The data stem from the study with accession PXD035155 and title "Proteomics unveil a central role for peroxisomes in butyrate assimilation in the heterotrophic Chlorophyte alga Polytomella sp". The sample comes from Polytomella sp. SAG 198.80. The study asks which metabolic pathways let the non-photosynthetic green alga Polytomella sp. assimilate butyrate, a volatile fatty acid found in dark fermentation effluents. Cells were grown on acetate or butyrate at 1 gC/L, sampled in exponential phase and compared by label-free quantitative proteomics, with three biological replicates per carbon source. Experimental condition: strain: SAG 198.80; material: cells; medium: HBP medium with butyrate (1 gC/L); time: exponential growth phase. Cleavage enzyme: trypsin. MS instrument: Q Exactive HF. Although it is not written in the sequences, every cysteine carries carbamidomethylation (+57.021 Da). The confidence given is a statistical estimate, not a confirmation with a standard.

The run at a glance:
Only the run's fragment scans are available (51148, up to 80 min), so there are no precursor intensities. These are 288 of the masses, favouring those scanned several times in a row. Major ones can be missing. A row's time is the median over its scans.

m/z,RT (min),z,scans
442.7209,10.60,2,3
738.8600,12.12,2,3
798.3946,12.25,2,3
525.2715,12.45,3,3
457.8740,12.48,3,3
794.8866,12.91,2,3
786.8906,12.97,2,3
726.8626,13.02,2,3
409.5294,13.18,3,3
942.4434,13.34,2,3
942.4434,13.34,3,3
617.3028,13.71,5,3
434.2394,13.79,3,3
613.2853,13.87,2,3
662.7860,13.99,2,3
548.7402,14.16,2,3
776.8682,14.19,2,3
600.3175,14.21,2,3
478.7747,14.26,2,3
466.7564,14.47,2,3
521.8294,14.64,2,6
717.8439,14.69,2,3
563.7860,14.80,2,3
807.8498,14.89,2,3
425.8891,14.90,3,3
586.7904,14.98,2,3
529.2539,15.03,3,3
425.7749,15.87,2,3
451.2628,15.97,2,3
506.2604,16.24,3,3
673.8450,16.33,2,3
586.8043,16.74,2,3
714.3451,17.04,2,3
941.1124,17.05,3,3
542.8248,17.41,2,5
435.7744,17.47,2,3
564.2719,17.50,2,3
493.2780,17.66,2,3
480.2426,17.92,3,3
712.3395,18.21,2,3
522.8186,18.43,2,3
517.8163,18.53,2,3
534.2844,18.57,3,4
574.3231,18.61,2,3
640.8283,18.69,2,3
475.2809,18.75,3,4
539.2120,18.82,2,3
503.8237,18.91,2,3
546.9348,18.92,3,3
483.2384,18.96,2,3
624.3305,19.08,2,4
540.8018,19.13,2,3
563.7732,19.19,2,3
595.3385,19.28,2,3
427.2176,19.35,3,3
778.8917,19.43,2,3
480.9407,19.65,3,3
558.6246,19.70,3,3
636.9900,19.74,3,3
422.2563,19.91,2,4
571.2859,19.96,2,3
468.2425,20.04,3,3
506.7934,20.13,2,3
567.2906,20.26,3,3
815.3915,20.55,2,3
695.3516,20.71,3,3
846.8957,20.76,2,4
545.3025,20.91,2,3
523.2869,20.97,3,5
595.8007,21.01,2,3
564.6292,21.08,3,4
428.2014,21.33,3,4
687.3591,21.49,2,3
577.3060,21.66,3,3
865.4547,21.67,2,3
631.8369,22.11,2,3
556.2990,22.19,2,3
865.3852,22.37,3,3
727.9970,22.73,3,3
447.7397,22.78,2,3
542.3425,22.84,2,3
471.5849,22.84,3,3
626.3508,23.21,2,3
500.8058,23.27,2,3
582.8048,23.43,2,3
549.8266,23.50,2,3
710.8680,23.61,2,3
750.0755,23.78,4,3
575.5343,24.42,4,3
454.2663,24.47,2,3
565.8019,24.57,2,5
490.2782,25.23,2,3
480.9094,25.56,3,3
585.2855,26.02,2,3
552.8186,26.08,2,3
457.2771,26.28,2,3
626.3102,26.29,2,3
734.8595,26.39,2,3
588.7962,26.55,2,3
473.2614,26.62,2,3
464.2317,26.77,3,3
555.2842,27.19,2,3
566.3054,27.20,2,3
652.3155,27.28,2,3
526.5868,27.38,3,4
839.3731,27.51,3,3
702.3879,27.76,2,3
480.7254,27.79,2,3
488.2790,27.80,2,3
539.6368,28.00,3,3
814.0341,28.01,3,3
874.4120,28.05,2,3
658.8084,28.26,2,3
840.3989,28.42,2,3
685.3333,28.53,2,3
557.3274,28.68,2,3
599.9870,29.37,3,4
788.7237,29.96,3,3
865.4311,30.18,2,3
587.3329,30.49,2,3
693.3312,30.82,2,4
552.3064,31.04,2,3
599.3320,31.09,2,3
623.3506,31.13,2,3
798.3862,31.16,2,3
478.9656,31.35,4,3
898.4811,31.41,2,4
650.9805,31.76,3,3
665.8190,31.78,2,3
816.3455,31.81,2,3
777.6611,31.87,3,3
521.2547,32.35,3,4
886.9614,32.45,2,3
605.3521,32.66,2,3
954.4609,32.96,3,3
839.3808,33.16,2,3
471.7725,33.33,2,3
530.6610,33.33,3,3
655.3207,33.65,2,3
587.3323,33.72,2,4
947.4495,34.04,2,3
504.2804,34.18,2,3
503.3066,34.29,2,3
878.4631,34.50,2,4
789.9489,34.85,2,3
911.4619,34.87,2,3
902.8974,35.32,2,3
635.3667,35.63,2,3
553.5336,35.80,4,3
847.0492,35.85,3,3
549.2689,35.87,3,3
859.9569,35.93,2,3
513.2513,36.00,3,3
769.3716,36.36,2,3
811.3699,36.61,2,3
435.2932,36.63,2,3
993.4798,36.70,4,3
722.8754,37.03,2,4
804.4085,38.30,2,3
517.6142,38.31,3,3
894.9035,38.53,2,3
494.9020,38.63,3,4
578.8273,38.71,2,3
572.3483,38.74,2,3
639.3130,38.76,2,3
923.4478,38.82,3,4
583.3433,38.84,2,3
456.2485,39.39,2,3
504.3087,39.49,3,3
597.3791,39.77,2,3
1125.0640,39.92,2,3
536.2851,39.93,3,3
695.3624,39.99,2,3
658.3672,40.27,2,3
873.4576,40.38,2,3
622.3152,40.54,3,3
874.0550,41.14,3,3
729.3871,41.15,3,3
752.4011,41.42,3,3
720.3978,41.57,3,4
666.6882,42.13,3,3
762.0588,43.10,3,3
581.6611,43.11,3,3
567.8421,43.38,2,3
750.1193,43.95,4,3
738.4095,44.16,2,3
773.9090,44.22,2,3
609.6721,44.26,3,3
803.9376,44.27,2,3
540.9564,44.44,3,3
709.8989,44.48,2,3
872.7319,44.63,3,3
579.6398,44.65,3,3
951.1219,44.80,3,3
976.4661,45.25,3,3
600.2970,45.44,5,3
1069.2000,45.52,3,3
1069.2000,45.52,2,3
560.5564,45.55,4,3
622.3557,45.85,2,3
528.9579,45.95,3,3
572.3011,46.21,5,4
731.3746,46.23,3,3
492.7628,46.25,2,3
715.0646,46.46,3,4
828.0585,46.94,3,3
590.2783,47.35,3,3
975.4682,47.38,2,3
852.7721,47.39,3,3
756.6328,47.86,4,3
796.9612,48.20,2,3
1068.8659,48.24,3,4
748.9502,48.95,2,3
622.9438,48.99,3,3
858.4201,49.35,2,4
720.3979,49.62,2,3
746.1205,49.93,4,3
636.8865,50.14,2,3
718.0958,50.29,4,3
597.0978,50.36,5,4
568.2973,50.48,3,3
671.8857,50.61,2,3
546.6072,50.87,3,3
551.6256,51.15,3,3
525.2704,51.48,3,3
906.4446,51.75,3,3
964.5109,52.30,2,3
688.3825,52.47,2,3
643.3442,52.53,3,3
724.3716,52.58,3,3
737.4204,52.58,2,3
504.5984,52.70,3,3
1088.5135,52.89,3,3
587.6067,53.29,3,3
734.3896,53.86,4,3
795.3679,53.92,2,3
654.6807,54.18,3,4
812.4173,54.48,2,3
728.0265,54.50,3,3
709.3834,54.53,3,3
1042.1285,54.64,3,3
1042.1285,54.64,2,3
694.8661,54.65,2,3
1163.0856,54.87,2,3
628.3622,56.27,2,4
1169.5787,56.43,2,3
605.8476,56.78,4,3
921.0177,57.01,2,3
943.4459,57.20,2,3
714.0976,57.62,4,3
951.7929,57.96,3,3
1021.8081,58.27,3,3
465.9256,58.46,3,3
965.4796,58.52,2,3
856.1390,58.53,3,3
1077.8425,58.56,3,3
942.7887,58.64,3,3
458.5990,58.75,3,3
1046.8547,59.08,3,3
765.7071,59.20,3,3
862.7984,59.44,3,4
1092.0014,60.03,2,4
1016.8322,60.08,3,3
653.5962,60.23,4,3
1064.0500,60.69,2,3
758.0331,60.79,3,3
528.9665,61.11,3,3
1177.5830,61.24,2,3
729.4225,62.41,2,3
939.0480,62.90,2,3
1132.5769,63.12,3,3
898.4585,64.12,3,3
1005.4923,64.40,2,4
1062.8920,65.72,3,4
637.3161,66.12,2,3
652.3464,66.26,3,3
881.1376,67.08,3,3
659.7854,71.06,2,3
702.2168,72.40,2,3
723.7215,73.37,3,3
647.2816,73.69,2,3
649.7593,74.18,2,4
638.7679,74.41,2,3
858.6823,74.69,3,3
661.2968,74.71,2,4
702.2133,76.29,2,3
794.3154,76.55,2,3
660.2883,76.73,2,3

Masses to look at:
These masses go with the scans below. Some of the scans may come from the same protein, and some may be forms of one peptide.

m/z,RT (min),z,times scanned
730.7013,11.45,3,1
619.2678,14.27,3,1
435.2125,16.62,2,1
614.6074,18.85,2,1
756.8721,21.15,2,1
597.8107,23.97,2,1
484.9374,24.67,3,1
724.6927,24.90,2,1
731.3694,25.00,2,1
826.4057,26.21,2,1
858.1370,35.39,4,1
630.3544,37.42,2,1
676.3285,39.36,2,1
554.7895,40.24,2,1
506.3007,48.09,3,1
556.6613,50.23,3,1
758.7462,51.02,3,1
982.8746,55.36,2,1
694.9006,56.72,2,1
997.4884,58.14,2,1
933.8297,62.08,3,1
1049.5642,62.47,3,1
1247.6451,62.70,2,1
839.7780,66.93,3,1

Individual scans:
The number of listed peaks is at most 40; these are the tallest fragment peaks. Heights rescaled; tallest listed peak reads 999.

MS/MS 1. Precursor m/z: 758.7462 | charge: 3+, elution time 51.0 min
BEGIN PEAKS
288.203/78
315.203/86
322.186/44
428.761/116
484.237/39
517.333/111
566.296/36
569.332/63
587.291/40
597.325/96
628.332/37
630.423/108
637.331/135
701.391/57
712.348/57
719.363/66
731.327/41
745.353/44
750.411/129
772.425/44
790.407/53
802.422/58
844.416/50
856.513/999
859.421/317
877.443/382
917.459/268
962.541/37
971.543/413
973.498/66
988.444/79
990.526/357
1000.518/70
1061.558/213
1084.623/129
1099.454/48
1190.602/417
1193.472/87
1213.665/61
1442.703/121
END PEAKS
Fragment matches: none
Proposed sequence: no peptide assigned

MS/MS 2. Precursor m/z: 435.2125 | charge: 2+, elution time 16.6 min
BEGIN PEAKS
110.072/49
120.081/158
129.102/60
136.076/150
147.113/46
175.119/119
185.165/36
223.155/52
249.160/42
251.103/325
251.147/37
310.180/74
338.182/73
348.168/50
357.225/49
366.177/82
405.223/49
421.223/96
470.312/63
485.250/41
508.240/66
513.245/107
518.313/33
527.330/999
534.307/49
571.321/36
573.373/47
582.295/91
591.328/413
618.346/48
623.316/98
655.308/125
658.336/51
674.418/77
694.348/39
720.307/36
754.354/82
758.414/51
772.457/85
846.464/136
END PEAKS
Fragment matches:
175.119 → y1
421.223 → y3
534.307 → y4
591.328 → y5
357.225 → y3-64
470.312 → y4-64
527.330 → y5-64
251.103 → a2
136.076 → imm Y
Proposed sequence: DYGIM[+15.9949]VR
How sure: 0.99
Alternative assignments: n/a
Protein: histidinol-phosphate transaminase (PPAR00522_LOCUS14040, A0A7S0V7D7, Polytomella parva)

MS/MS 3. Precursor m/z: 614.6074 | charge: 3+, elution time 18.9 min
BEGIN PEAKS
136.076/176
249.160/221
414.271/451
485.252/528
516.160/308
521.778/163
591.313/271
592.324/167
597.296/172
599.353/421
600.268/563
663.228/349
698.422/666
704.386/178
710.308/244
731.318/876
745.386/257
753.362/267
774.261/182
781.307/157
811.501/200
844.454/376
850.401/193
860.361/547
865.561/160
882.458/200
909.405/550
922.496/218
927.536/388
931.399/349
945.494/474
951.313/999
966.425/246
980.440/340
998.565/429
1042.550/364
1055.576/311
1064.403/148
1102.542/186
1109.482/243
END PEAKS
Fragment matches:
485.252 → y3
600.268 → y4
731.318 → y5
860.361 → y6
931.399 → y7
909.405 → b10
980.440 → b11
1109.482 → b12
136.076 → imm Y
Proposed sequence: AGAPTHSATDAEMDFYR isolated at M+2
How sure: 0.90
Alternative assignments: n/a
Protein: UTP-monosaccharide-1-phosphate uridylyltransferase (PPAR00522_LOCUS19656, A0A7S0VJK7, Polytomella parva)

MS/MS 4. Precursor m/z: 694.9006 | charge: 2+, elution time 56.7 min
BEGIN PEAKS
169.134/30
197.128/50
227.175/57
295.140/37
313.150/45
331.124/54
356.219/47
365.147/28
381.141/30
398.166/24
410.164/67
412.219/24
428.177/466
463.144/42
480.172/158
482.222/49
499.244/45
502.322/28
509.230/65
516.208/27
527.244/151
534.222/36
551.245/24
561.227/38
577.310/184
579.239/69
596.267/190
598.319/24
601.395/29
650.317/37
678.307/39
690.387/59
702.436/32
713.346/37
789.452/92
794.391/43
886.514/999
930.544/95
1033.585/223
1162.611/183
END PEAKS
Fragment matches:
577.310 → y5
690.387 → y6
789.452 → y7
886.514 → y8
1033.585 → y9
1162.611 → y10
227.175 → b2
356.219 → b3
169.134 → int PV-28
197.128 → int PV
Proposed sequence: LLEFPVIPSFAR
How sure: 0.99
Alternative assignments: n/a
Protein: Exonuclease domain-containing protein (PPAR00522_LOCUS16732, A0A7S0YR66, Polytomella parva)

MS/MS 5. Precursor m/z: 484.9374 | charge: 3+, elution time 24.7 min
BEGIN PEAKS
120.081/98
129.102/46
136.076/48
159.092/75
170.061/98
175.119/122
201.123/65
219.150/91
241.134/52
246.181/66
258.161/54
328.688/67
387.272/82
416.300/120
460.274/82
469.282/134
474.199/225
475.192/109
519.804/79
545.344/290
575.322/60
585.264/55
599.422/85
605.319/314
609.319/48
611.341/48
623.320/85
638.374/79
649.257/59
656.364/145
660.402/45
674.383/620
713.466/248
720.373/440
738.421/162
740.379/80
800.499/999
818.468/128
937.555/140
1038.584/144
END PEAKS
Fragment matches:
175.119 → y1
387.272 → y3
599.422 → y5
713.466 → y6
800.499 → y7
937.555 → y8
469.282 → y8^2
519.804 → y9^2
460.274 → y8-18^2
575.322 → y10-18^2
258.161 → a2
159.092 → imm W
Proposed sequence: WVETHSNLVVLR
How sure: 0.99
Alternative assignments: n/a
Protein: histidinol-phosphate transaminase (PPAR00522_LOCUS14040, A0A7S0V7D7, Polytomella parva)

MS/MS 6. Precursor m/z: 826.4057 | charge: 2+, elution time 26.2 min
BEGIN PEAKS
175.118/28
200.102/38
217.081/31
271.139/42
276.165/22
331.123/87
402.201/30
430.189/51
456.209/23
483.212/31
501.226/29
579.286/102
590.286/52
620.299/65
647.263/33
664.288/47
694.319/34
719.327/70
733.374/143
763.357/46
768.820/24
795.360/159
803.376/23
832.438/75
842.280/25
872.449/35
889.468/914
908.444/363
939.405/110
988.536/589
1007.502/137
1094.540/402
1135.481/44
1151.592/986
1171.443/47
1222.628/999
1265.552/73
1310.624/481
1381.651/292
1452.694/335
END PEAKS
Fragment matches:
175.118 → y1
579.286 → y5
694.319 → y6
795.360 → y7
908.444 → y8
1007.502 → y9
1094.540 → y10
1310.624 → y12
1381.651 → y13
1452.694 → y14
200.102 → b2
271.139 → b3
Proposed sequence: AQAASESVLTDVSMSR
How sure: 0.99
Alternative assignments: n/a
Protein: Peroxin-3 (PPAR00522_LOCUS14309, A0A7S0V7Y1, Polytomella parva)

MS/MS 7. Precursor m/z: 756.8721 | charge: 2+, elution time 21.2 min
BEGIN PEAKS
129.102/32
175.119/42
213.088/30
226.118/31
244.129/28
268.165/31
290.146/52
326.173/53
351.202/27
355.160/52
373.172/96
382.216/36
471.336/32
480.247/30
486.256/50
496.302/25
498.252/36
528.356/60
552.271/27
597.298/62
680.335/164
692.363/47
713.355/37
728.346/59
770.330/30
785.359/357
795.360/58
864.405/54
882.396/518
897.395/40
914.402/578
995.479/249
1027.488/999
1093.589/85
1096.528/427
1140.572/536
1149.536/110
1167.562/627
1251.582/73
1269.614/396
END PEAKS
Fragment matches:
175.119 → y1
597.298 → y5
728.346 → y6
785.359 → y7
914.402 → y8
1027.488 → y9
1140.572 → y10
1269.614 → y11
244.129 → b2
373.172 → b3
486.256 → b4
226.118 → b2-18
355.160 → b3-18
Proposed sequence: DKEILEGMGTTYR
How sure: 0.99
Alternative assignments: n/a
Protein: LysM domain-containing protein (PPAR00522_LOCUS1652, A0A7S0UNS3, Polytomella parva)

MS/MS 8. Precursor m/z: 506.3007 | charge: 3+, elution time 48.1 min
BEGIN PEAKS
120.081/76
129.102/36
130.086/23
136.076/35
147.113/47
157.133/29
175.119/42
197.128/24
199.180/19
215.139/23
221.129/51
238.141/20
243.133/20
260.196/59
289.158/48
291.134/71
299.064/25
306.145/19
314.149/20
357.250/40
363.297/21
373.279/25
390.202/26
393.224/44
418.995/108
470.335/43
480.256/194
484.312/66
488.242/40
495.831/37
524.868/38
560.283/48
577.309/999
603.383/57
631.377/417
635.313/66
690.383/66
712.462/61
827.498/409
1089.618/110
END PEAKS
Fragment matches:
175.119 → y1
393.224 → y3
480.256 → y4
577.309 → y5
289.158 → y5^2
484.312 → b4
631.377 → b5
827.498 → b7
560.283 → y5-17
603.383 → a5
197.128 → int PV
215.139 → int LE-28
243.133 → int LE
306.145 → int SFA
390.202 → int LEF
120.081 → imm F
Proposed sequence: KLLEFPVIPSFAR
How sure: 0.99
Alternative assignments: n/a
Protein: Exonuclease domain-containing protein (PPAR00522_LOCUS16732, A0A7S0YR66, Polytomella parva)

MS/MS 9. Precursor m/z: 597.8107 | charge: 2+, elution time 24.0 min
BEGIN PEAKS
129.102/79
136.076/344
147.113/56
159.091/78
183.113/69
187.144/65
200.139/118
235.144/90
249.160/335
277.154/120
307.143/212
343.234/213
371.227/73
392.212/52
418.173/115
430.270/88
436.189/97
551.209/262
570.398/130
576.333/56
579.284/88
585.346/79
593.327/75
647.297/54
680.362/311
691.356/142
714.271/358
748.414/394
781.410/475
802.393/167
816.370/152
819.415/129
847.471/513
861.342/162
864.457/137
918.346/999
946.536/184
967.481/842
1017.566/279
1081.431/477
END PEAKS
Fragment matches:
147.113 → y1
343.234 → y3
430.270 → y4
593.327 → y5
680.362 → y6
781.410 → y7
967.481 → y8
129.102 → y1-18
200.139 → a2
136.076 → imm Y
159.091 → imm W
Proposed sequence: QVWTSYSPVK
How sure: 0.99
Alternative assignments: n/a
Protein: UTP-monosaccharide-1-phosphate uridylyltransferase (PPAR00522_LOCUS19656, A0A7S0VJK7, Polytomella parva)
Likely interfering peptide: IYGFYDECK [z=2] - b2 277.154, y2 307.143, y3 436.189, y4 551.209, y6 861.342, y8 1081.431

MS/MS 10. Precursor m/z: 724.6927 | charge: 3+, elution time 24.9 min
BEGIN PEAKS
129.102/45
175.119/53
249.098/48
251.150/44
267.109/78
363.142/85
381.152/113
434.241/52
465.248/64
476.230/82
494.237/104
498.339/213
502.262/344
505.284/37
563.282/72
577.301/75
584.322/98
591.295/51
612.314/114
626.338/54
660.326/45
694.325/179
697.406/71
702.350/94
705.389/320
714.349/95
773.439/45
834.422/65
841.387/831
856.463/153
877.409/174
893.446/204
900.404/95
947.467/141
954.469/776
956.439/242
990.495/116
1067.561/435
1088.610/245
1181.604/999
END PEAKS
Fragment matches:
175.119 → y1
502.262 → y4
714.349 → y6
877.409 → y7
990.495 → y8
947.467 → b8
591.295 → b10^2
Proposed sequence: KALQDM[+15.9949]PFPHIYPDPETR isolated at M+1
How sure: 0.90
Alternative assignments: n/a
Protein: histidinol-phosphate transaminase (PPAR00522_LOCUS14040, A0A7S0V7D7, Polytomella parva)

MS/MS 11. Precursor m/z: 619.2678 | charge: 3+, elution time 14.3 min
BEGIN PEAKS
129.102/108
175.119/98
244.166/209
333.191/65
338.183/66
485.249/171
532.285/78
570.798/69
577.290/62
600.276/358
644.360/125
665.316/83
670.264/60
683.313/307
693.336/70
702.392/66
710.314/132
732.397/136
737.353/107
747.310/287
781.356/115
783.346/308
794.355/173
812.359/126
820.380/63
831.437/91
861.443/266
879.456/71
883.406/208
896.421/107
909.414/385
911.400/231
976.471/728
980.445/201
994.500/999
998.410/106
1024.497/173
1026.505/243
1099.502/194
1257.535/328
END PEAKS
Fragment matches:
175.119 → y1
338.183 → y2
485.249 → y3
600.276 → y4
747.310 → y5
693.336 → b8
909.414 → b10
980.445 → b11
683.313 → y5-64
812.359 → y6-64
1257.535 → y11-64
Proposed sequence: AGAPTHSATDAEM[+15.9949]DFYR
How sure: 0.99
Alternative assignments: n/a
Protein: UTP-monosaccharide-1-phosphate uridylyltransferase (PPAR00522_LOCUS19656, A0A7S0VJK7, Polytomella parva)

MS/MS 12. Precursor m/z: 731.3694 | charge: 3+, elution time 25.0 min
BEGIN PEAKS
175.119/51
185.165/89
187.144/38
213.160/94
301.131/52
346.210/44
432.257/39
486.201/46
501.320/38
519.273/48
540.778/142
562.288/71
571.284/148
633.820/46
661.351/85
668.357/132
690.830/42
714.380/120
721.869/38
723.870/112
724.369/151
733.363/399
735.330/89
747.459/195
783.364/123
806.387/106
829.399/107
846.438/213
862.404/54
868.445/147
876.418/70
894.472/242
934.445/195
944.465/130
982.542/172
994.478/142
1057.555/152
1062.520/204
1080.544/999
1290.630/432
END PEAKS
Fragment matches:
346.210 → y3
562.288 → y5
661.351 → y6
846.438 → y8
1080.544 → y10
540.778 → y10^2
690.830 → y13^2
783.364 → y15^2
876.418 → y16^2
213.160 → b2
714.380 → y7-18
829.399 → y8-17
1062.520 → y10-18
185.165 → a2
301.131 → int NW
519.273 → int PHNAV
Proposed sequence: VLLNWNADGQPHNAVTDAQK isolated at M+1
How sure: 0.85
Alternative assignments: n/a
Protein: Exonuclease domain-containing protein (PPAR00522_LOCUS16732, A0A7S0YR66, Polytomella parva)

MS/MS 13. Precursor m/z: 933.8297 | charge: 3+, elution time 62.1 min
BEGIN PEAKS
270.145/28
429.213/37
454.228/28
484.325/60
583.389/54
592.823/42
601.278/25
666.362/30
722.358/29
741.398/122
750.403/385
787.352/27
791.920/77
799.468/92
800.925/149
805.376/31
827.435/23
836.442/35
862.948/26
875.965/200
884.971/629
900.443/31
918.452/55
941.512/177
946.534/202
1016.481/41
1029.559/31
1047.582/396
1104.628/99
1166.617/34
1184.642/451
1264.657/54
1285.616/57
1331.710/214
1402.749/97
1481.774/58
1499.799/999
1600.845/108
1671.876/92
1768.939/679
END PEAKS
Fragment matches:
484.325 → y4
583.389 → y5
799.468 → y7
946.534 → y8
1047.582 → y9
1184.642 → y10
592.823 → y10^2
1331.710 → y11
666.362 → y11^2
1402.749 → y12
1499.799 → y13
750.403 → y13^2
1600.845 → y14
800.925 → y14^2
1671.876 → y15
836.442 → y15^2
1768.939 → y16
884.971 → y16^2
941.512 → y17^2
805.376 → b7
918.452 → b8
1481.774 → y13-18
741.398 → y13-18^2
791.920 → y14-18^2
827.435 → y15-18^2
875.965 → y16-18^2
601.278 → b6-18
787.352 → b7-18
900.443 → b8-18
270.145 → int PAT
429.213 → int LEW
Proposed sequence: TSTSLEWLLPATPAFHTFSEVPVLR
How sure: 0.99
Alternative assignments: n/a
Protein: Cytochrome c oxidase subunit 1 (cox1, Q8LYW2, Polytomella parva)

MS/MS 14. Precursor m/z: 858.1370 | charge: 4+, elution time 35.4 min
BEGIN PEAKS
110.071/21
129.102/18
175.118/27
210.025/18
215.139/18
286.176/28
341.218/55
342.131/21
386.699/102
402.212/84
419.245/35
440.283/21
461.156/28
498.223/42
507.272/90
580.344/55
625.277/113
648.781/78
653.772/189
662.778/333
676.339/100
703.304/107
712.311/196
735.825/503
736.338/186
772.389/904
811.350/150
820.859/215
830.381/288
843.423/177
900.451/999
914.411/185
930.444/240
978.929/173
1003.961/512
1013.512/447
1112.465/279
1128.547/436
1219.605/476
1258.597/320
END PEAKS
Fragment matches:
772.389 → y6
386.699 → y6^2
843.423 → y7
900.451 → y8
507.272 → y9^2
1128.547 → y10
830.381 → y15^2
930.444 → y17^2
1003.961 → y18^2
662.778 → b11^2
712.311 → b12^2
914.411 → b16^2
978.929 → b17^2
129.102 → y1-18
342.131 → b3-18
1112.465 → b9-18
653.772 → b11-18^2
703.304 → b12-18^2
110.071 → imm H
Proposed sequence: ETEEHEFLDHGVFSLGESEEDLGAPNREEK
How sure: 0.90
Alternative assignments: n/a
Protein: UTP-monosaccharide-1-phosphate uridylyltransferase (PPAR00522_LOCUS19656, A0A7S0VJK7, Polytomella parva)

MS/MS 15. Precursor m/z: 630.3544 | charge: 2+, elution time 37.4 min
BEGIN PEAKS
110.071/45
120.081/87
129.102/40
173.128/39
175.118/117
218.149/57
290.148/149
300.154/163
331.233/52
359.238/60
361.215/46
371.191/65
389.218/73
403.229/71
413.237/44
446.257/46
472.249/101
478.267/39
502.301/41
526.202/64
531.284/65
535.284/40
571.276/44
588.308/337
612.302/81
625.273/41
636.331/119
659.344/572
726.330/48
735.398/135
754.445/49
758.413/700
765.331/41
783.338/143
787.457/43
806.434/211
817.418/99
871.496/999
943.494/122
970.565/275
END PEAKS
Fragment matches:
175.118 → y1
531.284 → y5
588.308 → y6
659.344 → y7
758.413 → y8
871.496 → y9
970.565 → y10
290.148 → b3
389.218 → b4
502.301 → b5
571.276 → y6-17
300.154 → int LGE
120.081 → imm F
Proposed sequence: AAFVLVAGGLGER
How sure: 0.90
Alternative assignments: n/a
Protein: UTP-monosaccharide-1-phosphate uridylyltransferase (PPAR00522_LOCUS19656, A0A7S0VJK7, Polytomella parva)

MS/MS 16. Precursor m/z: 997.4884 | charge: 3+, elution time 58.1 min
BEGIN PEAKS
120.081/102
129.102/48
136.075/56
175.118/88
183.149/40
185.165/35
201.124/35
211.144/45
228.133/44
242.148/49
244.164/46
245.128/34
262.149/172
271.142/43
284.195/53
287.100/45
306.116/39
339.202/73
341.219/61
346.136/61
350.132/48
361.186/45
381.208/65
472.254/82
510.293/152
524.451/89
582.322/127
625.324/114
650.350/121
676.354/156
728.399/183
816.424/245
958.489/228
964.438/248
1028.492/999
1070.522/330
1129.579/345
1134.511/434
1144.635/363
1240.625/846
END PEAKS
Fragment matches: none
Proposed sequence: none found

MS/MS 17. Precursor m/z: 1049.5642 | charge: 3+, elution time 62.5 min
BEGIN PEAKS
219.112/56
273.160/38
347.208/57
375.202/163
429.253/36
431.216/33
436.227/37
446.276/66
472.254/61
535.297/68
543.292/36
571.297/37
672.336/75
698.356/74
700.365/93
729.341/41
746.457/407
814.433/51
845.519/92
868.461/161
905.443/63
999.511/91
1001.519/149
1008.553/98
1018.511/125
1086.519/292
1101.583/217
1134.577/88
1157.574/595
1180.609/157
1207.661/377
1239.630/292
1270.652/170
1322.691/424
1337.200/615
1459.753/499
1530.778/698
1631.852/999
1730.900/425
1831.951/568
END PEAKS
Fragment matches:
746.457 → y6
845.519 → y7
1207.661 → y10
1322.691 → y11
1459.753 → y12
1530.778 → y13
1631.852 → y14
1730.900 → y15
1831.951 → y16
1001.519 → y18^2
1101.583 → y20^2
1337.200 → y24^2
219.112 → b2
375.202 → b4
999.511 → b10-17
347.208 → a4
472.254 → int PVFQ
543.292 → int PVFQA
672.336 → int PVFQAE
Proposed sequence: AFVGVPVFQAEGLTVTAHDAQYVPLFLTR
How sure: 0.90
Alternative assignments: n/a
Protein: Uncharacterized protein (PPAR00522_LOCUS6061, A0A7S0UVM6, Polytomella parva)

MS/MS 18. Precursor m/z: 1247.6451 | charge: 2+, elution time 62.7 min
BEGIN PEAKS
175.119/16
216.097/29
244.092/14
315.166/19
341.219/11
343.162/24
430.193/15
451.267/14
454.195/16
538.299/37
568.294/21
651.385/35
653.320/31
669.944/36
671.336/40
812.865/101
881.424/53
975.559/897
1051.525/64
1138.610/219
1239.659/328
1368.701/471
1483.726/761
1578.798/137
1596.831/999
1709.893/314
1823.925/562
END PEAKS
Fragment matches:
175.119 → y1
451.267 → y3
538.299 → y4
651.385 → y5
975.559 → y9
1138.610 → y10
1239.659 → y11
1368.701 → y12
1483.726 → y13
1596.831 → y14
1709.893 → y15
1823.925 → y16
216.097 → b2
315.166 → b3
430.193 → b4
671.336 → b6
1578.798 → y14-18
653.320 → b6-18
881.424 → b8-17
244.092 → int DQ
341.219 → int LNL
343.162 → int QVD
Proposed sequence: SQVDQLNLLDETYPGGLLSYIR
How sure: 0.99
Alternative assignments: n/a
Protein: UTP-monosaccharide-1-phosphate uridylyltransferase (PPAR00522_LOCUS19656, A0A7S0VJK7, Polytomella parva)

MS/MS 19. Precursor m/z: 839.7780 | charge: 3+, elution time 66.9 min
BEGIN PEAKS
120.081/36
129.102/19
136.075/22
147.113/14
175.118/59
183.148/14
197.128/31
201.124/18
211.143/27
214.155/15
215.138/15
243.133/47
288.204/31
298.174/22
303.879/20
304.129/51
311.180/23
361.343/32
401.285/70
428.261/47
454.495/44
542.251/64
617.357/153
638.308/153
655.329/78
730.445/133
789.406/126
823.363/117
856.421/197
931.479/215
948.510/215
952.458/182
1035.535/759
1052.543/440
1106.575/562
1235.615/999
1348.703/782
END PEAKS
Fragment matches:
175.118 → y1
288.204 → y2
401.285 → y3
617.357 → y5
730.445 → y6
948.510 → y7
1035.535 → y8
1106.575 → y9
1235.615 → y10
1348.703 → y11
542.251 → b5
655.329 → b6
856.421 → b8
931.479 → y7-17
638.308 → b6-17
952.458 → b9-17
1052.543 → b10-18
214.155 → a2
197.128 → int LT-18
201.124 → int IS
215.138 → int LT
243.133 → int LE
Proposed sequence: QLADNISNLTVLEASW[+31.9898]LSEILR
How sure: 0.90
Alternative assignments: n/a
Protein: Ribosomal protein L7/L12 C-terminal domain-containing protein (PPAR00522_LOCUS6302, A0A7S0URM6, Polytomella parva)

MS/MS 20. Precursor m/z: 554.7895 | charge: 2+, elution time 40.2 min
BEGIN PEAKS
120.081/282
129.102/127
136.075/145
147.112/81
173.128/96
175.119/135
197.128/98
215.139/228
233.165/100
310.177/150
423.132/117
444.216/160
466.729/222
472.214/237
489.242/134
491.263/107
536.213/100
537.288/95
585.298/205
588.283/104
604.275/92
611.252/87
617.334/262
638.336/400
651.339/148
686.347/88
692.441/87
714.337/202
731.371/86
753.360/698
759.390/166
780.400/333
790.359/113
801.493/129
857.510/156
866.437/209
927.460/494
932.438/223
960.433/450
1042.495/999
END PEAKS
Fragment matches: none
Proposed sequence: unidentified

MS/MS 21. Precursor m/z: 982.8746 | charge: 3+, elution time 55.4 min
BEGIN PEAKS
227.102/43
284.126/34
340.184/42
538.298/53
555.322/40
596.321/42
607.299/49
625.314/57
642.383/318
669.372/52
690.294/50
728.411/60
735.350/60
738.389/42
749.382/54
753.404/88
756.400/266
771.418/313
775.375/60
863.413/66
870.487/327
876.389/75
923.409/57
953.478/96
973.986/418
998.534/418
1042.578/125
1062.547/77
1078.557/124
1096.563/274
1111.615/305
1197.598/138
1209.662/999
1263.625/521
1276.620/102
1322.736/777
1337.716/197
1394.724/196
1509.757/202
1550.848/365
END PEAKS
Fragment matches:
642.383 → y6
771.418 → y7
870.487 → y8
998.534 → y9
1111.615 → y10
1337.716 → y12
669.372 → y12^2
1394.724 → y13
1509.757 → y14
756.400 → b7
1096.563 → b11
1209.662 → b12
1322.736 → b13
1550.848 → b15
753.404 → y7-18
738.389 → b7-18
1078.557 → b11-18
596.321 → b12-18^2
227.102 → int PE
340.184 → int PEI
Proposed sequence: FGSITLHPGSVLILDGPEIQVEGPLEVK isolated at M+2
How sure: 0.90
Alternative assignments: n/a
Protein: UTP-monosaccharide-1-phosphate uridylyltransferase (PPAR00522_LOCUS19656, A0A7S0VJK7, Polytomella parva)

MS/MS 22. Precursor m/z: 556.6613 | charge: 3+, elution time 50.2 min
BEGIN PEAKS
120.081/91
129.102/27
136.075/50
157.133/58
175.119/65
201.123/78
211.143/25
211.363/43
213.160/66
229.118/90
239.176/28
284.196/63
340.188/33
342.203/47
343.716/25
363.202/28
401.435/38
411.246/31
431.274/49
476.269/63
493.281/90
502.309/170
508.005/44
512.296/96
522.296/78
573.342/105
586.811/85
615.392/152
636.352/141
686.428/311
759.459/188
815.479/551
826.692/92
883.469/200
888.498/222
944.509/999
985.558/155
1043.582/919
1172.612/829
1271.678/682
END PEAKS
Fragment matches:
175.119 → y1
431.274 → y3
502.309 → y4
615.392 → y5
686.428 → y6
343.716 → y6^2
815.479 → y7
944.509 → y8
1043.582 → y9
522.296 → y9^2
1172.612 → y10
586.811 → y10^2
1271.678 → y11
636.352 → y11^2
284.196 → b3
157.133 → a2
201.123 → int VE-28
213.160 → int VI
229.118 → int VE
342.203 → int IVE
Proposed sequence: IAVIVEVEEAIAQKR
How sure: 0.98
Alternative assignments: n/a
Protein: UTP-monosaccharide-1-phosphate uridylyltransferase (PPAR00522_LOCUS19656, A0A7S0VJK7, Polytomella parva)

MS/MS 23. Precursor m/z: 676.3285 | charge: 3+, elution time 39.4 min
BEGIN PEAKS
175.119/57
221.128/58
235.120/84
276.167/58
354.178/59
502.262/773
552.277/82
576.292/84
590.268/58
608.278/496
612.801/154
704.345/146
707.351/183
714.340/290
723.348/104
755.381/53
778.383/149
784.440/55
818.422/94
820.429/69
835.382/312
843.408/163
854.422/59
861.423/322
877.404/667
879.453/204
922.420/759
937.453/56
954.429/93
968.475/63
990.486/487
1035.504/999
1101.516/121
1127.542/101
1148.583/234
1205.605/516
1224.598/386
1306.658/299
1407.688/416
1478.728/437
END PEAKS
Fragment matches:
175.119 → y1
276.167 → y2
502.262 → y4
714.340 → y6
877.404 → y7
990.486 → y8
1127.542 → y9
1224.598 → y10
612.801 → y10^2
723.348 → int PHIYPD
755.381 → int PFPHIY
Proposed sequence: ALQDMPFPHIYPDPETR
How sure: 0.99
Alternative assignments: n/a
Protein: histidinol-phosphate transaminase (PPAR00522_LOCUS14040, A0A7S0V7D7, Polytomella parva)

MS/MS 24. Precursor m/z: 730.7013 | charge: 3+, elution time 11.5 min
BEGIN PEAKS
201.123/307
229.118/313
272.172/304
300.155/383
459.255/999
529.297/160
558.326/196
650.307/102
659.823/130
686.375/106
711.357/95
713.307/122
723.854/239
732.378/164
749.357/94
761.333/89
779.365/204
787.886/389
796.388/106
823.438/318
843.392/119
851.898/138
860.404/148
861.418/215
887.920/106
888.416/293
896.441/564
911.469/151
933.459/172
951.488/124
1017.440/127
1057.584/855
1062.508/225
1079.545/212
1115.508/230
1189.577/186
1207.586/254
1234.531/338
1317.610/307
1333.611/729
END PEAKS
Fragment matches:
459.255 → y5
558.326 → y6
686.375 → y7
823.438 → y8
951.488 → y9
1079.545 → y10
732.378 → y13^2
796.388 → y14^2
896.441 → y16^2
229.118 → b2
300.155 → b3
659.823 → y12-17^2
723.854 → y13-17^2
787.886 → y14-17^2
887.920 → y16-17^2
201.123 → a2
Proposed sequence: DIAVAEQQQQQQHQVPSGAK
How sure: 0.99
Alternative assignments: n/a
Protein: Uncharacterized protein (PPAR00522_LOCUS6061, A0A7S0UVM6, Polytomella parva)

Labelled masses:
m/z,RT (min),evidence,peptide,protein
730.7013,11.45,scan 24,DIAVAEQQQQQQHQVPSGAK,Uncharacterized protein (A0A7S0UVM6)
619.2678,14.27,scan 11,AGAPTHSATDAEM[+15.9949]DFYR,UTP-monosaccharide-1-phosphate uridylyltransferase (A0A7S0VJK7)
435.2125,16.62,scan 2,DYGIM[+15.9949]VR,histidinol-phosphate transaminase (A0A7S0V7D7)
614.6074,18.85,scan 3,AGAPTHSATDAEMDFYR isolated at M+2,UTP-monosaccharide-1-phosphate uridylyltransferase (A0A7S0VJK7)
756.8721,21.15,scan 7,DKEILEGMGTTYR,LysM domain-containing protein (A0A7S0UNS3)
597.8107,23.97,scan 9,QVWTSYSPVK,UTP-monosaccharide-1-phosphate uridylyltransferase (A0A7S0VJK7)
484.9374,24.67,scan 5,WVETHSNLVVLR,histidinol-phosphate transaminase (A0A7S0V7D7)
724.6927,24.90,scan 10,KALQDM[+15.9949]PFPHIYPDPETR isolated at M+1,histidinol-phosphate transaminase (A0A7S0V7D7)
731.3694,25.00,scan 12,VLLNWNADGQPHNAVTDAQK isolated at M+1,Exonuclease domain-containing protein (A0A7S0YR66)
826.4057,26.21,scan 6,AQAASESVLTDVSMSR,Peroxin-3 (A0A7S0V7Y1)
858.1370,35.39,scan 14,ETEEHEFLDHGVFSLGESEEDLGAPNREEK,UTP-monosaccharide-1-phosphate uridylyltransferase (A0A7S0VJK7)
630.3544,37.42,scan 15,AAFVLVAGGLGER,UTP-monosaccharide-1-phosphate uridylyltransferase (A0A7S0VJK7)
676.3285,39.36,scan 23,ALQDMPFPHIYPDPETR,histidinol-phosphate transaminase (A0A7S0V7D7)
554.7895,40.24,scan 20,unknown,-
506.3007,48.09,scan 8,KLLEFPVIPSFAR,Exonuclease domain-containing protein (A0A7S0YR66)
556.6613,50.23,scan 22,IAVIVEVEEAIAQKR,UTP-monosaccharide-1-phosphate uridylyltransferase (A0A7S0VJK7)
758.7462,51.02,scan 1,unknown,-
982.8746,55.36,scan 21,FGSITLHPGSVLILDGPEIQVEGPLEVK isolated at M+2,UTP-monosaccharide-1-phosphate uridylyltransferase (A0A7S0VJK7)
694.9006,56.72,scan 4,LLEFPVIPSFAR,Exonuclease domain-containing protein (A0A7S0YR66)
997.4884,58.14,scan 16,unknown,-
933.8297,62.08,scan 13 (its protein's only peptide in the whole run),TSTSLEWLLPATPAFHTFSEVPVLR,cox1 (rests on one peptide)
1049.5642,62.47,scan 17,AFVGVPVFQAEGLTVTAHDAQYVPLFLTR,Uncharacterized protein (A0A7S0UVM6)
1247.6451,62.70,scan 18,SQVDQLNLLDETYPGGLLSYIR,UTP-monosaccharide-1-phosphate uridylyltransferase (A0A7S0VJK7)
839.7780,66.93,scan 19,QLADNISNLTVLEASW[+31.9898]LSEILR,Ribosomal protein L7/L12 C-terminal domain-containing protein (A0A7S0URM6)

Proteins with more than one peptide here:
- Scans 2, 5, 10 and 23: 4 peptides of histidinol-phosphate transaminase (PPAR00522_LOCUS14040, A0A7S0V7D7, Polytomella parva). These scans cover residues 99-116, 252-263 and 370-376 of its 413 residues.
- Scans 3, 9, 11, 14, 15, 18, 21 and 22: 7 peptides of UTP-monosaccharide-1-phosphate uridylyltransferase (PPAR00522_LOCUS19656, A0A7S0VJK7, Polytomella parva). These scans cover residues 95-116, 166-178, 589-598, 610-626, 743-770, 824-853 and 873-887 of its 958 residues.
- Scans 4, 8 and 12: 3 peptides of Exonuclease domain-containing protein (PPAR00522_LOCUS16732, A0A7S0YR66, Polytomella parva). These scans cover residues 141-160 and 184-196 of its 220 residues.
- Scans 17 and 24: 2 peptides of Uncharacterized protein (PPAR00522_LOCUS6061, A0A7S0UVM6, Polytomella parva). These scans cover residues 243-271 and 310-329 of its 480 residues.